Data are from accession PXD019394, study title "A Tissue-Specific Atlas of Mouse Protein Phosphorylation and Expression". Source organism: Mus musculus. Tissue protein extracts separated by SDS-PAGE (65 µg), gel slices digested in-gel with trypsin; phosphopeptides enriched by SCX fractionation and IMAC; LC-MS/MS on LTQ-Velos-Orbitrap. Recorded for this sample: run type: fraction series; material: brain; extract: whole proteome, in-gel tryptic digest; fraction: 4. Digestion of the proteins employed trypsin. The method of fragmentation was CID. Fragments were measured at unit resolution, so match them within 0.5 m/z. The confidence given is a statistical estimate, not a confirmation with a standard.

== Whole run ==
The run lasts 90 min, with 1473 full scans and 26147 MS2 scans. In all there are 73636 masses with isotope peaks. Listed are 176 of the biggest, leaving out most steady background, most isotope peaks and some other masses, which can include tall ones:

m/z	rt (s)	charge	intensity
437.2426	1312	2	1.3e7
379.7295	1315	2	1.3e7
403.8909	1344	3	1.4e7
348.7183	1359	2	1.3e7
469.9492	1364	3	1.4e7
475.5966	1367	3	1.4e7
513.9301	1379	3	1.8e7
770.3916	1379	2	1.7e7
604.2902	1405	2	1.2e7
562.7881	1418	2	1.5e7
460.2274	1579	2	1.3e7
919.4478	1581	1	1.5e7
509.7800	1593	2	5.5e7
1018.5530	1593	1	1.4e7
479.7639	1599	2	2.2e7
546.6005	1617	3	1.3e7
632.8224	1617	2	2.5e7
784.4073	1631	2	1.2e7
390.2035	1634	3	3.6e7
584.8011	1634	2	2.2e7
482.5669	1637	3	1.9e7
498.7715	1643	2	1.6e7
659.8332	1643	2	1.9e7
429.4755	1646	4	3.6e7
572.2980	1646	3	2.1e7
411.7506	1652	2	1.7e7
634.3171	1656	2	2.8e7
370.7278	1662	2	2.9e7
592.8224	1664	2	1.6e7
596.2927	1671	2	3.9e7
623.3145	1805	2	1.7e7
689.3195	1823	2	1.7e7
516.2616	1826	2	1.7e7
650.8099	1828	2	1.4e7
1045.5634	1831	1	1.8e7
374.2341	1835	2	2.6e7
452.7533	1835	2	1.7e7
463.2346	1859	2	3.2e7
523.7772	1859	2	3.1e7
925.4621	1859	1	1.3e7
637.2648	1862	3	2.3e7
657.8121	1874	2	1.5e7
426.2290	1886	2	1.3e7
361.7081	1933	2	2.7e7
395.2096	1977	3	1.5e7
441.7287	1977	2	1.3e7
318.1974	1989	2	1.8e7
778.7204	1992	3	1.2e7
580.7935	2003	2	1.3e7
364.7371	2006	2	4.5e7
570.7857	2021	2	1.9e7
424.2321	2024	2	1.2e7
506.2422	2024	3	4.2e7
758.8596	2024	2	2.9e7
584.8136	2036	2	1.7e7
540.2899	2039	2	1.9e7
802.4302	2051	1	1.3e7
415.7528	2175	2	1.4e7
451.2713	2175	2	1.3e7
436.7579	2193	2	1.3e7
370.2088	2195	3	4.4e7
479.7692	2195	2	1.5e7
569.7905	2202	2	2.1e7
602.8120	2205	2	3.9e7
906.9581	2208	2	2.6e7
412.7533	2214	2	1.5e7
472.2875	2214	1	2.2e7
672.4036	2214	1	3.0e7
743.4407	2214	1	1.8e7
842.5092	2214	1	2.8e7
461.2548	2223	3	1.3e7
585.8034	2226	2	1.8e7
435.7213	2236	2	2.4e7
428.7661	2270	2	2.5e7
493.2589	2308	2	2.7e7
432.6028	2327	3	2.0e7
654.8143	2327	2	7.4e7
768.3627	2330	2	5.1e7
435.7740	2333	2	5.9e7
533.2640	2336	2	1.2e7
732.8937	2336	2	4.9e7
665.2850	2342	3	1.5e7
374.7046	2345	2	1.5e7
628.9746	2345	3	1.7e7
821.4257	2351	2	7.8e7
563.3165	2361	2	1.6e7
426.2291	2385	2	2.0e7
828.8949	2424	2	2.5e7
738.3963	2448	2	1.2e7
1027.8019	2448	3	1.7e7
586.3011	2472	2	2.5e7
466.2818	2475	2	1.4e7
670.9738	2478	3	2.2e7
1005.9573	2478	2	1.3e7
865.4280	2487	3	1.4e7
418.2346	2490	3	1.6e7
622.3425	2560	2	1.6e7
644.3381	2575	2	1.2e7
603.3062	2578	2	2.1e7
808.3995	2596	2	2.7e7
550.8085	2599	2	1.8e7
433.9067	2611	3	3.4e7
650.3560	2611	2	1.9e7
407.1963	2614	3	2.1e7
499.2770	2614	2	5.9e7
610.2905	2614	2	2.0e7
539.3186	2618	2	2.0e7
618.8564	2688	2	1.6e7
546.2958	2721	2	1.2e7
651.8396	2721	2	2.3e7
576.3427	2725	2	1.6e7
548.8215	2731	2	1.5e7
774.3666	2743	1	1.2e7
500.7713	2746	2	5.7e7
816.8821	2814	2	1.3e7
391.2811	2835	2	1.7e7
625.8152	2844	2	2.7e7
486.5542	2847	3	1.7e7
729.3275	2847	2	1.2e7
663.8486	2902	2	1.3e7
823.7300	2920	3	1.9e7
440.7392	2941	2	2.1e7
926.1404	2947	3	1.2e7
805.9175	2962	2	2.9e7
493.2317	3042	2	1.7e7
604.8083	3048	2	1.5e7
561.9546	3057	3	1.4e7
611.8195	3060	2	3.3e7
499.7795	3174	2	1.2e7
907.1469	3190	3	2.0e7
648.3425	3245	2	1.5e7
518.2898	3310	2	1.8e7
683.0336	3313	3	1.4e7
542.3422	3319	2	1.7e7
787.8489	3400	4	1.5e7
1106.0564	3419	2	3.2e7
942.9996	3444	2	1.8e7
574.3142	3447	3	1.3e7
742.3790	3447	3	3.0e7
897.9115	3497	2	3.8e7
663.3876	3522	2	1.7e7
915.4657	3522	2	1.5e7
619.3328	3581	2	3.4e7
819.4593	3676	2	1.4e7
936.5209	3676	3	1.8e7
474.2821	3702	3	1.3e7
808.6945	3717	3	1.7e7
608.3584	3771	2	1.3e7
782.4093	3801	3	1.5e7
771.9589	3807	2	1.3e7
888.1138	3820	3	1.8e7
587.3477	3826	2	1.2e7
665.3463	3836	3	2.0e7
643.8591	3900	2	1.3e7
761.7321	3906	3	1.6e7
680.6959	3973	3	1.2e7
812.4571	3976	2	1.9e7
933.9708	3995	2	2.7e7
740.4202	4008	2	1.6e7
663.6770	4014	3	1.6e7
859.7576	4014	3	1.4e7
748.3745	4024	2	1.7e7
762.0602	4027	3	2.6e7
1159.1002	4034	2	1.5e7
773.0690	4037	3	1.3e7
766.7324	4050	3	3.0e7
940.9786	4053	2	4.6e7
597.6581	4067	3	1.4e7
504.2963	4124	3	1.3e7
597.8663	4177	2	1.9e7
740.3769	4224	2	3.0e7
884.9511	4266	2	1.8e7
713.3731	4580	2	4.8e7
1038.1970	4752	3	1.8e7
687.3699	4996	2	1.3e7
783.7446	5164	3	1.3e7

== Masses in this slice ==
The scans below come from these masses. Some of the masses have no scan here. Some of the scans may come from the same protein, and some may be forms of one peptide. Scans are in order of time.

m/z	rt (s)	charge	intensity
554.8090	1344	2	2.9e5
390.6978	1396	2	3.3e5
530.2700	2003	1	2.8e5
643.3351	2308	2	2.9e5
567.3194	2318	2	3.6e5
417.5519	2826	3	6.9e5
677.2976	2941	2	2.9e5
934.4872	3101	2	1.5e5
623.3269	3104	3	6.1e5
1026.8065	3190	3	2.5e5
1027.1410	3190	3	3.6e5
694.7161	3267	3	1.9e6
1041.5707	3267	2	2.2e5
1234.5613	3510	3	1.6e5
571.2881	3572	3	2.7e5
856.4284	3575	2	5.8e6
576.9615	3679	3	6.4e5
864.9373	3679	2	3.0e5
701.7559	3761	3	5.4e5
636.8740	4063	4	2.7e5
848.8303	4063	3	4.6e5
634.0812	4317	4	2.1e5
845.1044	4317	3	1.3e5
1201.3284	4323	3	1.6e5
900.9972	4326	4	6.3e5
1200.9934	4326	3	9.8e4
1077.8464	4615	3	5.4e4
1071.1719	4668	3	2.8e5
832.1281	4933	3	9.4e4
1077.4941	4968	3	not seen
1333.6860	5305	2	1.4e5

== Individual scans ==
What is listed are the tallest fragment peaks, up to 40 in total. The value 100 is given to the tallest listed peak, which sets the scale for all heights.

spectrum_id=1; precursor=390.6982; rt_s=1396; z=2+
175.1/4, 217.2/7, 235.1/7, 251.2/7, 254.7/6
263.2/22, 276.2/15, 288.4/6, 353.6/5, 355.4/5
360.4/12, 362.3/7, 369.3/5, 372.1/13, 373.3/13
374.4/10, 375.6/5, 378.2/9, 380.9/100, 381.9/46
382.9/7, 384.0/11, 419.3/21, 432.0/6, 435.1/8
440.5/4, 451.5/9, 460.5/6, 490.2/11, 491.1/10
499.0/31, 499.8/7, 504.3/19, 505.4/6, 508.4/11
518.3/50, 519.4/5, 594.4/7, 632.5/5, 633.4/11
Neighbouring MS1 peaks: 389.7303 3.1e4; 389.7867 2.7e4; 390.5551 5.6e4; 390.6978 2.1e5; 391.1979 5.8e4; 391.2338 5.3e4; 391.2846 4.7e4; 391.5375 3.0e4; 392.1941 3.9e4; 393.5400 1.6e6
Peak annotations:
y4	419.3
y5	518.3
y6	633.4
b2	263.2
a2	235.1
y5 13C	519.4
Top candidate: FDVGTNK
Estimated probability: 0.95
From: Phosphatidylinositol 4,5-bisphosphate 5-phosphatase A (Inpp5j, P59644)

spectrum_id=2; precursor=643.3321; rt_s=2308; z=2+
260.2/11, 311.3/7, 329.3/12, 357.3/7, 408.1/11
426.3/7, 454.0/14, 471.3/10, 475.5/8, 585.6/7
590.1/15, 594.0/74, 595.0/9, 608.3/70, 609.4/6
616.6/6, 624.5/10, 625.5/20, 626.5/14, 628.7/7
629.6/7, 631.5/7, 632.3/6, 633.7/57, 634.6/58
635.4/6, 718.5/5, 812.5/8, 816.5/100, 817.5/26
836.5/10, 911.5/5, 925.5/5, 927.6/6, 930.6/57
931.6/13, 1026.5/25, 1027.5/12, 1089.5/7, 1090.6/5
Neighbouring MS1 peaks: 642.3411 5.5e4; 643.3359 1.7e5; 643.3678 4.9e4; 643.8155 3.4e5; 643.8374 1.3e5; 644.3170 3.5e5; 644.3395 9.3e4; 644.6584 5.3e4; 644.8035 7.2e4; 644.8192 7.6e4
Peak annotations:
y2	260.2
y6	718.5
y10	1089.5
y11^2	594.0
b9	911.5
b10	1026.5
y3-H2O	357.3
y8-H2O	927.6
precursor-H2O^2	634.6
b10 13C	1027.5
y10 13C	1090.6
Top candidate: VPGSQVEVN[Deamidated]DIK
Estimated probability: 0.80
Alternative assignments: VPGSQ[Deamidated]VEVNDIK (confidence 0.10)
From: SLIT-ROBO Rho GTPase-activating protein 3 (Srgap3, Q812A2)

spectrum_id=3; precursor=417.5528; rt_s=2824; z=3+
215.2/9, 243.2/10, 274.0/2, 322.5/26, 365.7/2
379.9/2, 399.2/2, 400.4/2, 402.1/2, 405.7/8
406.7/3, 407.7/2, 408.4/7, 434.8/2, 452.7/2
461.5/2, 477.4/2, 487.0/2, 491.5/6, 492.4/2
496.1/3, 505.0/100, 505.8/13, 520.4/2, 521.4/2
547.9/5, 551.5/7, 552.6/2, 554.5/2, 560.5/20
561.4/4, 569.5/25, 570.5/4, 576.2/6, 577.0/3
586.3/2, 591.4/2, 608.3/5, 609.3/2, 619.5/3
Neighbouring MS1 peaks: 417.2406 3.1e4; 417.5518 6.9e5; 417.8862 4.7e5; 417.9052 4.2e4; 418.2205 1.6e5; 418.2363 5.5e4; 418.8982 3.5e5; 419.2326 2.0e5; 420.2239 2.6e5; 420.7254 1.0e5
Peak annotations:
y5^2	322.5
y8^2	505.0
y9^2	569.5
b2	243.2
b5	608.3
y9-H2O^2	560.5
a2 or y5^3	215.2
b5 13C	609.3
Top candidate: IESYDLHFVK
Estimated probability: 0.99
From: Phosphatidylinositol 4,5-bisphosphate 5-phosphatase A (Inpp5j, P59644)

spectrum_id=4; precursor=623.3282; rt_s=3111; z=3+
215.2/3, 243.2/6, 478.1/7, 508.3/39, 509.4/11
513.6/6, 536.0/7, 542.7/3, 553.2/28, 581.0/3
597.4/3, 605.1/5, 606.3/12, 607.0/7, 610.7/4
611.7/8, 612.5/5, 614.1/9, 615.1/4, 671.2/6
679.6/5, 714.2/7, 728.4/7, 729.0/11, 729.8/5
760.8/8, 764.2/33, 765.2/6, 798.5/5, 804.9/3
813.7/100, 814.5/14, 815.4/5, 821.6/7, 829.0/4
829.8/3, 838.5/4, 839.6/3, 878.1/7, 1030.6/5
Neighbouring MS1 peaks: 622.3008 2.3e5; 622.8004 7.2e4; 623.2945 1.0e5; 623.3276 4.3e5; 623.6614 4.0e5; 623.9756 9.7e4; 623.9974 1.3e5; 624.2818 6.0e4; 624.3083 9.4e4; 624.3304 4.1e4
Peak annotations:
y7	798.5
y10^2	606.3
y12^2	728.4
y13^2	764.2
y14^2	813.7
y15^2	878.1
b2	243.2
b9^2	536.0
a2	215.2
Top candidate: LEVADEWARPEQAVVR
Estimated probability: 0.99
From: Phosphatidylinositol 4,5-bisphosphate 5-phosphatase A (Inpp5j, P59644)

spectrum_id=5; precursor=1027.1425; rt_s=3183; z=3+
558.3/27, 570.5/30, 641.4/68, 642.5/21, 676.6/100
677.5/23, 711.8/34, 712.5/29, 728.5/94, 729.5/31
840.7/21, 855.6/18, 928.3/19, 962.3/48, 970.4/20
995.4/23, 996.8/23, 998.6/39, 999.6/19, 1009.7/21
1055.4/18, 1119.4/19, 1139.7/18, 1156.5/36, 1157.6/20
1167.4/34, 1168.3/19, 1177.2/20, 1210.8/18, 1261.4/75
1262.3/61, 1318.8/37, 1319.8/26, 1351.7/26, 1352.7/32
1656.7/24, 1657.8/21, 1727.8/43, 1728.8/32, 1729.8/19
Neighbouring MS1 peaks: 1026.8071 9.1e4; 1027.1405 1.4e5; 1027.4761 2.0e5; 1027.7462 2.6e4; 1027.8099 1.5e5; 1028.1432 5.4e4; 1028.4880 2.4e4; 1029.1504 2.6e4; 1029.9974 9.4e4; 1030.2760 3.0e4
Peak annotations:
y6	641.4
y7	728.5
y11	1139.7
y11^2	570.5
y13	1351.7
y13^2	676.6
y16^2	840.7
y19^2	962.3
y20^2	1055.4
y26^2	1261.4
y27^2	1318.8
b5	558.3
b7	712.5
b12	1156.5
b17	1656.7
b18	1727.8
b23^2	1119.4
b18-H2O^2	855.6
b24-H2O^2	1167.4
b25-H2O^2	1210.8
b20^2 or b11	970.4
y6 13C	642.5
y7 13C	729.5
b12 13C	1157.6
b17 13C	1657.8
b18 13C	1728.8
Top candidate: LETVDPGGGGSWGADQEAPDPNSLSPSPQGR as its M+1 isotope
Estimated probability: 0.90
From: Phosphatidylinositol 4,5-bisphosphate 5-phosphatase A (Inpp5j, P59644)

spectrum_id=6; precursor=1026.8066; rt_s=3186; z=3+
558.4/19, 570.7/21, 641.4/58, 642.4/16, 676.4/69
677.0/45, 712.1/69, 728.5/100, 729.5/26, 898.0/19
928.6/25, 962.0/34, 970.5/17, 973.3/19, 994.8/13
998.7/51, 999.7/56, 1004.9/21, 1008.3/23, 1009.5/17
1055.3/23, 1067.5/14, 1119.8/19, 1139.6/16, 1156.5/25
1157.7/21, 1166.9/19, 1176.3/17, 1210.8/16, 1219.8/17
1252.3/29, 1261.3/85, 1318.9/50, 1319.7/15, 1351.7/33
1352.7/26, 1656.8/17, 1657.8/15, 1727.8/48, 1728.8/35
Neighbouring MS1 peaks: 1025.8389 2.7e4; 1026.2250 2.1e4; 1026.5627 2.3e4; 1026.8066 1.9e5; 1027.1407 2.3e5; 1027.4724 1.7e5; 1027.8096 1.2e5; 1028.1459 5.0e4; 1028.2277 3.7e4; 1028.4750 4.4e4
Peak annotations:
y6	641.4
y7	728.5
y9	928.6
y11	1139.6
y13	1351.7
y13^2	676.4
y14^2	712.1
y17^2	898.0
y19^2	962.0
y20^2	1055.3
y26^2	1261.3
y27^2	1318.9
b5	558.4
b12	1156.5
b17	1656.8
b18	1727.8
b23^2	1119.8
b24^2	1176.3
b25^2	1219.8
y26-H2O^2	1252.3
b25-H2O^2	1210.8
b11 or b20^2	970.5
y6 13C	642.4
y7 13C	729.5
y13 13C	1352.7
b17 13C	1657.8
b18 13C	1728.8
Top candidate: LETVDPGGGGSWGADQEAPDPNSLSPSPQGR
Estimated probability: 0.90
From: Phosphatidylinositol 4,5-bisphosphate 5-phosphatase A (Inpp5j, P59644)

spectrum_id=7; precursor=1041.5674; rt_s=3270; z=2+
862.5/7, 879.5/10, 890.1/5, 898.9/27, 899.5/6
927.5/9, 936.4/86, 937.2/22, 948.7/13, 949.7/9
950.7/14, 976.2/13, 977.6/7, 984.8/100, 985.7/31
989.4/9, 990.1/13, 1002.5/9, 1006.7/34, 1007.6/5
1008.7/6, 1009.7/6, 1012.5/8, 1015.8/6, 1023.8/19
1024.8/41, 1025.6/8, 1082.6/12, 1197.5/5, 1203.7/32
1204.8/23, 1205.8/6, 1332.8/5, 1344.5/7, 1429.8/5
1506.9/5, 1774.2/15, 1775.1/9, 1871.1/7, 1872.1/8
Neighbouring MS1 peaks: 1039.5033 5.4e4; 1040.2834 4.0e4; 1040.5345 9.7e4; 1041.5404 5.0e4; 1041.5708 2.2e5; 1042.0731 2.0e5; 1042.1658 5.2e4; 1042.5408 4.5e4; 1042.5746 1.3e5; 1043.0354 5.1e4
Peak annotations:
y8	948.7
y11	1203.7
y12	1332.8
y14	1506.9
y17	1774.2
y18	1871.1
y18^2	936.4
y19^2	984.8
b9	879.5
b14	1344.5
b9-NH3	862.5
y8 13C	949.7
y11 13C	1204.8
y17 13C	1775.1
y18 13C	1872.1
Top candidate: NPPGPISSEPASPLHTIVIR
Estimated probability: 0.90
From: SLIT-ROBO Rho GTPase-activating protein 3 (Srgap3, Q812A2)

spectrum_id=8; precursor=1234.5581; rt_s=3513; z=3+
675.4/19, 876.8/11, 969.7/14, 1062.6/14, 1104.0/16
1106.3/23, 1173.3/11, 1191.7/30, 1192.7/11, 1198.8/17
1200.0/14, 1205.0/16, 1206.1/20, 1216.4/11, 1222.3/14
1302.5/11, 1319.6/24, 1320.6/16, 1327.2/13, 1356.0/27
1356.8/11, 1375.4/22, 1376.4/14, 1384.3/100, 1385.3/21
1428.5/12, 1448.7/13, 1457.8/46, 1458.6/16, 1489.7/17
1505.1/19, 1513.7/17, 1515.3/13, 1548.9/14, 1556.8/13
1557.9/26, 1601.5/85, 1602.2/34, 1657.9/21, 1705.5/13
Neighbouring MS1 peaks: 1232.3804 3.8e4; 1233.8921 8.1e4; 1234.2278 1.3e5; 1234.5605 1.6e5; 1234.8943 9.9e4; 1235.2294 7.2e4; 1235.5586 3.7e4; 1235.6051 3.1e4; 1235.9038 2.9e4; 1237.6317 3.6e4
Peak annotations:
y7	675.4
y10	1062.6
y12	1319.6
y14	1489.7
y21^2	1104.0
y23^2	1205.0
y26^2	1327.2
y27^2	1356.0
y29^2	1457.8
y31^2	1557.9
y32^2	1601.5
y33^2	1657.9
b20^2	969.7
b23^2	1106.3
b31^2	1556.8
b34^2	1705.5
b28-H2O^2 or y28-H2O^2	1375.4
y28^2 or b28^2	1384.3
b29^2 or y29-H2O^2	1448.7
y12 13C	1320.6
Top candidate: LGNTISSLFGGGTSSDAKEN[Deamidated]GTDAVQEEEESPAEGSK as its M+2 isotope
Estimated probability: 0.85
From: Hypoxia up-regulated protein 1 (Hyou1, Q9JKR6)

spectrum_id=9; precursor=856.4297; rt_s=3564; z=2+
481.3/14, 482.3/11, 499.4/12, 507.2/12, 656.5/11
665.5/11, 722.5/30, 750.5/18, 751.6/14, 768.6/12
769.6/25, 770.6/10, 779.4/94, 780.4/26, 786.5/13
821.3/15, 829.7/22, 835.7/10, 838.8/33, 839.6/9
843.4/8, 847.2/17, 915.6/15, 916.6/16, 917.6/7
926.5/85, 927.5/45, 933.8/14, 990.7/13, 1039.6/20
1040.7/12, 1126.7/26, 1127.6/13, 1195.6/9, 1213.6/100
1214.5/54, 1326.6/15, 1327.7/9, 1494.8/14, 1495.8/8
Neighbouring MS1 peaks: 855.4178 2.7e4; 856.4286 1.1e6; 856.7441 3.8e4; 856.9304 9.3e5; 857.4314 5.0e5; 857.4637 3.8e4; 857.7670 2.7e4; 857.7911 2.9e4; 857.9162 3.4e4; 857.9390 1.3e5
Peak annotations:
y5	507.2
y7	665.5
y8	722.5
y9	779.4
y10	926.5
y11	1039.6
y12	1126.7
y13	1213.6
y14	1326.6
b5	499.4
b8	786.5
b10	990.7
b16	1494.8
y13-H2O	1195.6
b5-H2O	481.3
b7-NH3	656.5
b8-H2O	768.6
b8-NH3	769.6
b9-H2O	915.6
b9-NH3	916.6
b8-NH3 13C	770.6
y9 13C	780.4
b9-NH3 13C	917.6
y10 13C	927.5
y11 13C	1040.7
y12 13C	1127.6
y13 13C	1214.5
y14 13C	1327.7
b16 13C	1495.8
Top candidate: LGNTISSLFGGGTSSDAK
Estimated probability: 0.99
From: Hypoxia up-regulated protein 1 (Hyou1, Q9JKR6)

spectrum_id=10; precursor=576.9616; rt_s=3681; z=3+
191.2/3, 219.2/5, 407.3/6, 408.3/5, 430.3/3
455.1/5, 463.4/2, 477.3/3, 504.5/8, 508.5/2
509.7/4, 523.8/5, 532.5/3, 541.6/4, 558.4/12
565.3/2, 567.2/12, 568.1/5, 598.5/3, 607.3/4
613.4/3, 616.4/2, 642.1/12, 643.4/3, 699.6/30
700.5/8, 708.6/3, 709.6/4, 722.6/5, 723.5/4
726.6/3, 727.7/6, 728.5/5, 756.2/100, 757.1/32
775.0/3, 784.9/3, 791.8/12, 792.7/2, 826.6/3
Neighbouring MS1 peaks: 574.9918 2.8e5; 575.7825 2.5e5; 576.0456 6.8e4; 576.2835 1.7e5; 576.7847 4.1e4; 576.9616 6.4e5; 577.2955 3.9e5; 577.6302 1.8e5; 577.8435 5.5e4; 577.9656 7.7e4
Peak annotations:
y7^2	477.3
y9^2	598.5
y10^2	642.1
y11^2	699.6
y12^2	756.2
b2	219.2
y4-NH3	558.4
a2	191.2
y13^2 or b13^2	791.8
Top candidate: FAIDSNQLHQLWEK
Estimated probability: 0.99
From: Phosphatidylinositol 4,5-bisphosphate 5-phosphatase A (Inpp5j, P59644)

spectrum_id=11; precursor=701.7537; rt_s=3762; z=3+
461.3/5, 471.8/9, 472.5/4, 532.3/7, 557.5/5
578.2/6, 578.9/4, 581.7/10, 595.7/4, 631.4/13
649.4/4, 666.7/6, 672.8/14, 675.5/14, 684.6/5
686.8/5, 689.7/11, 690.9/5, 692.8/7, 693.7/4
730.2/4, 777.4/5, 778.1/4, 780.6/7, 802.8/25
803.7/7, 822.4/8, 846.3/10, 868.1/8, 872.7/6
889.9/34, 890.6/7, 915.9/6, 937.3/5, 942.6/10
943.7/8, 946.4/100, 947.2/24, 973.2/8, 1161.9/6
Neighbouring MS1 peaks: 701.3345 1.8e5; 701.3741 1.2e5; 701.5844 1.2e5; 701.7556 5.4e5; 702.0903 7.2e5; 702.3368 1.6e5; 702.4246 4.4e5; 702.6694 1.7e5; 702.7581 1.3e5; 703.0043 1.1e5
Peak annotations: none
Top candidate: unassigned

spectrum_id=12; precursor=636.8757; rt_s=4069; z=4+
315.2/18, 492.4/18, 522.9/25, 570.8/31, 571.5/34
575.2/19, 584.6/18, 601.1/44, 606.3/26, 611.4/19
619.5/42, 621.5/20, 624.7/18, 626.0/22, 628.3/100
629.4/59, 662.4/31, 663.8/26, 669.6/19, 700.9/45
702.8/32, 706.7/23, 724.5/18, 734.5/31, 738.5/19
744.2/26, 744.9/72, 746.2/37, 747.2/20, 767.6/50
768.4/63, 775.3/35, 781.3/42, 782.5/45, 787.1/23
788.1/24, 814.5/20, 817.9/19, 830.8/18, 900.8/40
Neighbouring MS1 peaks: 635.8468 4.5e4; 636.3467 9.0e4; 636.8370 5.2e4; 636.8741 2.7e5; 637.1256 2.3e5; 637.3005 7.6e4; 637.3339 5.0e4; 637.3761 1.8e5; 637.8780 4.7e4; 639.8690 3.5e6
Peak annotations:
y3	315.2
y6	628.3
y8	814.5
y14^2	702.8
y15^2	746.2
y20^3	621.5
y25^3	787.1
b13^2	571.5
b18^2	830.8
y6-NH3	611.4
y16^2 or b17^2	781.3
Top candidate: SVGQLVVSAAAASKPPPVASVSILAPK
Estimated probability: 0.90
From: Phosphatidylinositol 4,5-bisphosphate 5-phosphatase A (Inpp5j, P59644)

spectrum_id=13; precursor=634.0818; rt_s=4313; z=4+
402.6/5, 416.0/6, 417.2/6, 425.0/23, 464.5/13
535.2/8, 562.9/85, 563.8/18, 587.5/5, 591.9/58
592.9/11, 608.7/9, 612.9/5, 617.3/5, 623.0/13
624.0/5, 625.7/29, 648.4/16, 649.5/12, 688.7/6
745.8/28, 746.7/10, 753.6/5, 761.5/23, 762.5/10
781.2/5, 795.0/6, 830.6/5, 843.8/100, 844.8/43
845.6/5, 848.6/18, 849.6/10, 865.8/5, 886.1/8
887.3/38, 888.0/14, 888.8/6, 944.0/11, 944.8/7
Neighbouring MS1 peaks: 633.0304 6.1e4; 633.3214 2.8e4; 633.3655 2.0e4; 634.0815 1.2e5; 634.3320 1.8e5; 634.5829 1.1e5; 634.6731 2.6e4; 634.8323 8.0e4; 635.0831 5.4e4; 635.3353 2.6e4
Peak annotations:
y9^2	608.7
y10^2	688.7
y11^2	745.8
y12^2	795.0
y13^2	843.8
y13^3	562.9
y14^2	887.3
y14^3	591.9
y15^2	944.0
b4	535.2
b5	648.4
b6	761.5
b7^2	425.0
b7-H2O	830.6
b7 or y7-H2O	848.6
b6 13C	762.5
Top candidate: KDQYLLSPVNC[Carbamidomethyl]WYLVLHQTR
Estimated probability: 0.90
From: SLIT-ROBO Rho GTPase-activating protein 3 (Srgap3, Q812A2)

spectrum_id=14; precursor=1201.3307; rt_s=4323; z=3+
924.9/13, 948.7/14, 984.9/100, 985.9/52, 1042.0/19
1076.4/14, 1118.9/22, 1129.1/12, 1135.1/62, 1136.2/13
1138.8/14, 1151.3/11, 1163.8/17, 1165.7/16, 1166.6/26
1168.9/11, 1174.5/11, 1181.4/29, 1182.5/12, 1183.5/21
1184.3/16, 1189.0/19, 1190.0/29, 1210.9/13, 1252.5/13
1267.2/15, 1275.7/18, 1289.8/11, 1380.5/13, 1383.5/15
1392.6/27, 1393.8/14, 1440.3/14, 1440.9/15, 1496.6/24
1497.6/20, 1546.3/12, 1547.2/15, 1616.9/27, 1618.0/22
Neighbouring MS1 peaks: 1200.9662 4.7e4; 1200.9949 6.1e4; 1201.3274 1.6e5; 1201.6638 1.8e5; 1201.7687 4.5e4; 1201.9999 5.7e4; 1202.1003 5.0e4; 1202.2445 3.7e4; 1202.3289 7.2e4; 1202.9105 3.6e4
Peak annotations:
y8	948.7
y19^2	984.9
y20^2	1042.0
y27^2	1440.3
y29^2	1546.3
y32^3	1135.1
b15-H2O	1616.9
b15-H2O 13C	1618.0
Top candidate: QAPDVVLDTLEPLKN[Deamidated]PPGPISSEPASPLHTIVIR
Estimated probability: 0.40
From: SLIT-ROBO Rho GTPase-activating protein 3 (Srgap3, Q812A2), if the peptide is right

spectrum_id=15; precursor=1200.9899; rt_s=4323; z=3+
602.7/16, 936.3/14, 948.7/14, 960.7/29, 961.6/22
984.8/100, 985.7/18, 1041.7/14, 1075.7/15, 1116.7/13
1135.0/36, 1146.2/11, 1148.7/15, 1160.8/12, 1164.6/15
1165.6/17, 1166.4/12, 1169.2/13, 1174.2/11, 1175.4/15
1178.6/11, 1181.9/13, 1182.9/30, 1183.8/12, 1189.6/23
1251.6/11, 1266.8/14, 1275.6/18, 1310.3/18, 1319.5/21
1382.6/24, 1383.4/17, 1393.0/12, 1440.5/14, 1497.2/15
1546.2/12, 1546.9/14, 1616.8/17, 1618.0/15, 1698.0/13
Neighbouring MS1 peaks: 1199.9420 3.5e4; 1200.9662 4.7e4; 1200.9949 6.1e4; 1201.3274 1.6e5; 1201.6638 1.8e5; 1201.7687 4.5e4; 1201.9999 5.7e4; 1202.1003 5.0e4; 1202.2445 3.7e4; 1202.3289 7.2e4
Compared with scan 7, the neutral mass is about 1518.83 Da heavier. Shared peaks include that scan's y8, y18^2 and y19^2.
Peak annotations:
y8	948.7
y11^2	602.7
y18^2	936.3
y19^2	984.8
y20^2	1041.7
y24^2	1275.6
y26^2	1382.6
y29^2	1546.2
b11-NH3	1164.6
b15-NH3	1616.8
b22^2 or y32^3	1135.0
b15-NH3 13C	1618.0
Top candidate: QAPDVVLDTLEPLKNPPGPISSEPASPLHTIVIR
Estimated probability: 0.90
From: SLIT-ROBO Rho GTPase-activating protein 3 (Srgap3, Q812A2)

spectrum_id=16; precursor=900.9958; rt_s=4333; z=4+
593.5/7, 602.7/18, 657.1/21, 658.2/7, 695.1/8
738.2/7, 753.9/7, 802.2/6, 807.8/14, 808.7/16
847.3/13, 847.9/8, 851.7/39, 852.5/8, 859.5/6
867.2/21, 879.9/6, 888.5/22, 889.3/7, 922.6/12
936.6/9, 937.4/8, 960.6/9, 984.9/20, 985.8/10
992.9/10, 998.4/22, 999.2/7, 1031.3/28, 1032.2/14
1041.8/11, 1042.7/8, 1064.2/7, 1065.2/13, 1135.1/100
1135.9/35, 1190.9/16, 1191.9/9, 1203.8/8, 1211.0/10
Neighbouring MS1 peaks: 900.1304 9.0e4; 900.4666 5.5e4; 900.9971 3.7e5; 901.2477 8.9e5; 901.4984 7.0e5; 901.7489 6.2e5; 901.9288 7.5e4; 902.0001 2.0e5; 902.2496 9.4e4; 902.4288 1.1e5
Same neutral mass as scan 15, at another charge and at about the same time. Recurring here: that scan's y11^2, y19^2 and y20^2.
Peak annotations:
y7	851.7
y11	1203.8
y11^2	602.7
y14^2	753.9
y19^2	984.9
y19^3	657.1
y20^2	1041.8
y23^2	1211.0
y23^3	807.8
y25^3	888.5
y30^3	1064.2
b22^2	1135.1
Top candidate: QAPDVVLDTLEPLKNPPGPISSEPASPLHTIVIR
Estimated probability: 0.90
From: SLIT-ROBO Rho GTPase-activating protein 3 (Srgap3, Q812A2)

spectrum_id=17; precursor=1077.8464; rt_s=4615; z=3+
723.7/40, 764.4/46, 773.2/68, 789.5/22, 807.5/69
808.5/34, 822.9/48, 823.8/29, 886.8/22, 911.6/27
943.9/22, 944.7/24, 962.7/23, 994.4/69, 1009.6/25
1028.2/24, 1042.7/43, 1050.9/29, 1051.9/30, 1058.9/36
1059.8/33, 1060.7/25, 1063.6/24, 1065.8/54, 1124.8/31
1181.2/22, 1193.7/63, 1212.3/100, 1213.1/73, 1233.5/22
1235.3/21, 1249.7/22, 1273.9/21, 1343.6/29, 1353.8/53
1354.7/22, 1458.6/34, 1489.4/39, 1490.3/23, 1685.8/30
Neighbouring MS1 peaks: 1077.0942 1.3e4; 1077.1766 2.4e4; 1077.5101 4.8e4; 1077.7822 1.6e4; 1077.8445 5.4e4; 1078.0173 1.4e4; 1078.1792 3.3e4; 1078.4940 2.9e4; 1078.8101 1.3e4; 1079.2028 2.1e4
Peak annotations:
y7	764.4
y8	911.6
y12	1343.6
y13	1458.6
y15	1685.8
y21^2	1212.3
y24^2	1353.8
y27^2	1489.4
b8	807.5
b13^2	723.7
b14^2	773.2
b16^2	886.8
b17^2	943.9
b18^2	1009.6
b20^2	1124.8
b22^2	1233.5
b8-H2O	789.5
b15^2 or b22^3	822.9
b8 13C	808.5
Top candidate: HN[Deamidated]GVDGLIPHQYIVVQDMDDAFSDSLSQK as its M+2 isotope
Estimated probability: 0.90
From: SLIT-ROBO Rho GTPase-activating protein 3 (Srgap3, Q812A2)

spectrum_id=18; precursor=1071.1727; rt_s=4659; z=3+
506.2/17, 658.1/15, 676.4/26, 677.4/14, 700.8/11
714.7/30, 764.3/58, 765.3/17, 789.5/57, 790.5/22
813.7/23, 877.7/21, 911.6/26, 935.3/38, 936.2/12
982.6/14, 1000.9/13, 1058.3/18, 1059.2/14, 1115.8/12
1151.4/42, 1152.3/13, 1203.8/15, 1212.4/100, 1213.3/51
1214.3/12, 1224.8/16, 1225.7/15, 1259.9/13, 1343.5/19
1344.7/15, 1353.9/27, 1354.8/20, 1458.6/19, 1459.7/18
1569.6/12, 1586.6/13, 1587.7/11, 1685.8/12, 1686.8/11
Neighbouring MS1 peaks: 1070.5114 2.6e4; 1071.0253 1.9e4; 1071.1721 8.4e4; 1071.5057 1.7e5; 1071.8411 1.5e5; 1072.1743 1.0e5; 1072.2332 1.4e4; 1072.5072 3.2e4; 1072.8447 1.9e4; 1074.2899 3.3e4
Peak annotations:
y8	911.6
y9	982.6
y12	1343.5
y13	1458.6
y14	1586.6
y15	1685.8
y24^2	1353.9
b5	506.2
b7	676.4
b8	789.5
b13^2	714.7
b15^2	813.7
b16^2	877.7
b17^2	935.3
b18^2	1000.9
b19^2	1058.3
b20^2	1115.8
b21^2	1151.4
b22^2	1224.8
b12^2 or b7-H2O	658.1
y7 or b14^2	764.3
y21^2 or y11	1212.4
b8 13C	790.5
y13 13C	1459.7
y14 13C	1587.7
y15 13C	1686.8
Top candidate: HN[Ammonia-loss]GVDGLIPHQYIVVQDMDDAFSDSLSQK
Estimated probability: 0.55
Alternative assignments: HNGVDGLIPHQ[Ammonia-loss]YIVVQDMDDAFSDSLSQK (confidence 0.10)
From: SLIT-ROBO Rho GTPase-activating protein 3 (Srgap3, Q812A2), if the peptide is right

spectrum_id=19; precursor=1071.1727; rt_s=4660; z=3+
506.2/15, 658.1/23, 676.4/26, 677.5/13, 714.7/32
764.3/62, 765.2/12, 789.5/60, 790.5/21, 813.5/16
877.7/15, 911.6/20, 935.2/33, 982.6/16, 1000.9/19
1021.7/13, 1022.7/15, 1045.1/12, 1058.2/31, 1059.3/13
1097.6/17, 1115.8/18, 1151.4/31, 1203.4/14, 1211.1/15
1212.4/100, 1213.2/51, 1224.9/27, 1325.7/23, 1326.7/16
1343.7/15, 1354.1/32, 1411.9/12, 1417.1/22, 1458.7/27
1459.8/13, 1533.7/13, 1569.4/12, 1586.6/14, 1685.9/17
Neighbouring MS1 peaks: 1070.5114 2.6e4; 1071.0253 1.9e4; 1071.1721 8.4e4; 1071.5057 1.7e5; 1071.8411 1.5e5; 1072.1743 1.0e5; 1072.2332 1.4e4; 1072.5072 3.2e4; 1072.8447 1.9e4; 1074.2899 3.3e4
Peak annotations:
y8	911.6
y9	982.6
y10	1097.6
y12	1343.7
y13	1458.7
y14	1586.6
y15	1685.9
y21^2	1212.4
y24^2	1354.1
b5	506.2
b7	676.4
b8	789.5
b12^2	658.1
b13^2	714.7
b15^2	813.5
b16^2	877.7
b17^2	935.2
b18^2	1000.9
b19^2	1058.2
b20^2	1115.8
b21^2	1151.4
b22^2	1224.9
y21-H2O^2	1203.4
b14^2 or y7	764.3
b8 13C	790.5
y13 13C	1459.8
Top candidate: HN[Ammonia-loss]GVDGLIPHQYIVVQDMDDAFSDSLSQK
Estimated probability: 0.65
From: SLIT-ROBO Rho GTPase-activating protein 3 (Srgap3, Q812A2), if the peptide is right

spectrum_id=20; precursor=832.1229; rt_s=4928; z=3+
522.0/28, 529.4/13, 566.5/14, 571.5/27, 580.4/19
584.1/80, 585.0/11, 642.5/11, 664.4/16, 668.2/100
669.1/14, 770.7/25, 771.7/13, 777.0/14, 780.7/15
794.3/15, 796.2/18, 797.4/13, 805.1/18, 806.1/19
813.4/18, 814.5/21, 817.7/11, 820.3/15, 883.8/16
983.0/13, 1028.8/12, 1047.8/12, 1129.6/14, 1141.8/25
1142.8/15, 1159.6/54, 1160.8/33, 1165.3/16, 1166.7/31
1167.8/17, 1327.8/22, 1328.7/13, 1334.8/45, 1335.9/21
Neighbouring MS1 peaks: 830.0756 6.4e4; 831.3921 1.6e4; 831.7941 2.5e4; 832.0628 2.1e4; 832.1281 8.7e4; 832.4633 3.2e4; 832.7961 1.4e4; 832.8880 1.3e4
Peak annotations:
y4	529.4
y5	642.5
y6	770.7
y7	883.8
y9	1166.7
y9^2	584.1
y11	1334.8
y11^2	668.2
y20^3	794.3
b10	1159.6
b10^2	580.4
b12	1327.8
b12^2	664.4
b14^2	806.1
b17^2	983.0
b10-H2O^2	571.5
y6 13C	771.7
b10 13C	1160.8
y9 13C	1167.8
b12 13C	1328.7
y11 13C	1335.9
Top candidate: LPVEFSYHSVPAPWLQIQLLR as its M+1 isotope
Estimated probability: 0.75
Alternative assignments: LPVEFSYHSVPAPWLQ[Deamidated]IQLLR (confidence 0.10)
From: AP-4 complex subunit epsilon-1 (Ap4e1, Q80V94)

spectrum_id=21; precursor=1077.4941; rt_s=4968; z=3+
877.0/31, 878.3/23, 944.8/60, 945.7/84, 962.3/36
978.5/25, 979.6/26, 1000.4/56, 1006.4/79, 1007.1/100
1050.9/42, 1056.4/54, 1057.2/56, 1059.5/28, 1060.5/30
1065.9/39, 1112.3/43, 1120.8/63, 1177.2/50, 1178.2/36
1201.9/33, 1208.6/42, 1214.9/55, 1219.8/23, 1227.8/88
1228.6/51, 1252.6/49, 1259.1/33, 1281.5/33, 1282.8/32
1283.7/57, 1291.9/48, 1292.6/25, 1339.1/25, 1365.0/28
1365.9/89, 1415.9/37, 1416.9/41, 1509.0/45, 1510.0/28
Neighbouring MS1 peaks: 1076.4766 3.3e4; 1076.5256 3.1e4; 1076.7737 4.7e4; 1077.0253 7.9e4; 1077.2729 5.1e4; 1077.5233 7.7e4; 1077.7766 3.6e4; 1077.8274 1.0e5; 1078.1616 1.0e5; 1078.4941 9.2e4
Peak annotations:
y15^2	877.0
y18^2	1056.4
y19^2	1120.8
y20^2	1177.2
y21^2	1227.8
y22^2	1291.9
y23^2	1365.0
y24^2	1415.9
y26^2	1509.0
y26^3	1006.4
b8	878.3
b17^2	962.3
b25^2	1416.9
Top candidate: TLDATM[Oxidation]QTLQDMLTVEDFDVSDAFQHSR
Estimated probability: 0.90
From: SLIT-ROBO Rho GTPase-activating protein 3 (Srgap3, Q812A2)

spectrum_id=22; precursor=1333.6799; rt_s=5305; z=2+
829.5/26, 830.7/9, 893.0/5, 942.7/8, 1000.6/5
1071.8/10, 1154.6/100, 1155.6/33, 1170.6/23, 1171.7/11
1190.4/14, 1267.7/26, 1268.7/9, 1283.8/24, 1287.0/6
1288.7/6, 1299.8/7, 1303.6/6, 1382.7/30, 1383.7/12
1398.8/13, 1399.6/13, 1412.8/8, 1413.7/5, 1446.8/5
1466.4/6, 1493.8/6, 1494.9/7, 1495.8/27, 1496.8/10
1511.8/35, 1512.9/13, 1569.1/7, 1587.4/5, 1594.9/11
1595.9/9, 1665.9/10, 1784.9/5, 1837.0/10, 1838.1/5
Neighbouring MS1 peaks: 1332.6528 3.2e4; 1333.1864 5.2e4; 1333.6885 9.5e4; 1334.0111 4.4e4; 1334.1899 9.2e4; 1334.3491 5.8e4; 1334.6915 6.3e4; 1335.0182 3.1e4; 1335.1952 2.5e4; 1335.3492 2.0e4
Peak annotations:
y7	829.5
y8	942.7
y10	1154.6
y11	1267.7
y12	1382.7
y13	1495.8
y14	1594.9
y15	1665.9
b9	1000.6
b11	1170.6
b12	1283.8
b13	1398.8
b14	1511.8
b17	1837.0
b14-H2O	1493.8
y7 13C	830.7
y10 13C	1155.6
b11 13C	1171.7
y11 13C	1268.7
y12 13C	1383.7
y13 13C	1496.8
b14 13C	1512.9
y14 13C	1595.9
b17 13C	1838.1
Top candidate: MVEEIGVELAVLDLPDLPEDELAR as its M+1 isotope
Estimated probability: 0.40
From: Hypoxia up-regulated protein 1 (Hyou1, Q9JKR6), if the peptide is right

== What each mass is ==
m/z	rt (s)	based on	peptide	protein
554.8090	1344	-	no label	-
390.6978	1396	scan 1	FDVGTNK	Inpp5j
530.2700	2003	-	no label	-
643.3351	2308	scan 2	VPGSQVEVN[Deamidated]DIK (site uncertain)	Srgap3
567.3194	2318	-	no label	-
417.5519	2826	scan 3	IESYDLHFVK	Inpp5j
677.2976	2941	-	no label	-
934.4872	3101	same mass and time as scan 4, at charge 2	LEVADEWARPEQAVVR	Inpp5j
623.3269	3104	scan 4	LEVADEWARPEQAVVR	Inpp5j
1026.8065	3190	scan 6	LETVDPGGGGSWGADQEAPDPNSLSPSPQGR	Inpp5j
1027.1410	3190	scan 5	LETVDPGGGGSWGADQEAPDPNSLSPSPQGR as its M+1 isotope	Inpp5j
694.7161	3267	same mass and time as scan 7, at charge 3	NPPGPISSEPASPLHTIVIR	Srgap3
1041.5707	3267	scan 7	NPPGPISSEPASPLHTIVIR	Srgap3
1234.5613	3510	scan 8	LGNTISSLFGGGTSSDAKEN[Deamidated]GTDAVQEEEESPAEGSK as its M+2 isotope	Hyou1
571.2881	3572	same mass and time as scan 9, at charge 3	LGNTISSLFGGGTSSDAK	Hyou1
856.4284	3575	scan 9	LGNTISSLFGGGTSSDAK	Hyou1
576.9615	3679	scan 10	FAIDSNQLHQLWEK	Inpp5j
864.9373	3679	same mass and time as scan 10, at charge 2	FAIDSNQLHQLWEK	Inpp5j
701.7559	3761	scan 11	no label	-
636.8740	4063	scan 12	SVGQLVVSAAAASKPPPVASVSILAPK	Inpp5j
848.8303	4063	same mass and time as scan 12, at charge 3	SVGQLVVSAAAASKPPPVASVSILAPK	Inpp5j
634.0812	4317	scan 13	KDQYLLSPVNC[Carbamidomethyl]WYLVLHQTR	Srgap3
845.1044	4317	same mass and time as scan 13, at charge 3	KDQYLLSPVNC[Carbamidomethyl]WYLVLHQTR	Srgap3
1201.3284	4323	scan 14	QAPDVVLDTLEPLKN[Deamidated]PPGPISSEPASPLHTIVIR (only a guess)	Srgap3, if the peptide is right
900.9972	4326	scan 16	QAPDVVLDTLEPLKNPPGPISSEPASPLHTIVIR	Srgap3
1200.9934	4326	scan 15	QAPDVVLDTLEPLKNPPGPISSEPASPLHTIVIR	Srgap3
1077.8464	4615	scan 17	HN[Deamidated]GVDGLIPHQYIVVQDMDDAFSDSLSQK as its M+2 isotope	Srgap3
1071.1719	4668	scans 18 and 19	HN[Ammonia-loss]GVDGLIPHQYIVVQDMDDAFSDSLSQK (uncertain)	Srgap3, if the peptide is right
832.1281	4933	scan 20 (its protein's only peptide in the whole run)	LPVEFSYHSVPAPWLQIQLLR as its M+1 isotope (uncertain)	Ap4e1 (rests on one peptide)
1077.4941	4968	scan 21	TLDATM[Oxidation]QTLQDMLTVEDFDVSDAFQHSR	Srgap3
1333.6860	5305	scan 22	MVEEIGVELAVLDLPDLPEDELAR as its M+1 isotope (only a guess)	Hyou1, if the peptide is right

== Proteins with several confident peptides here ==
- Scans 1, 3, 4, 5, 6, 10 and 12: 6 peptides of Phosphatidylinositol 4,5-bisphosphate 5-phosphatase A (Inpp5j, P59644). These scans cover residues 110-136, 605-628, 657-663, 740-755 and 963-993 of its 1003 residues.
- Scans 2, 7, 13, 15, 16, 17 and 21: 6 peptides of SLIT-ROBO Rho GTPase-activating protein 3 (Srgap3, Q812A2). These scans cover residues 88-107, 379-406, 543-554, 786-814 and 986-1019 of its 1099 residues. Scans 14, 18 and 19 may belong here too.
- Scans 8 and 9: 2 peptides of Hypoxia up-regulated protein 1 (Hyou1, Q9JKR6). These scans cover residues 577-613 of its 999 residues. Scan 22 may belong here too.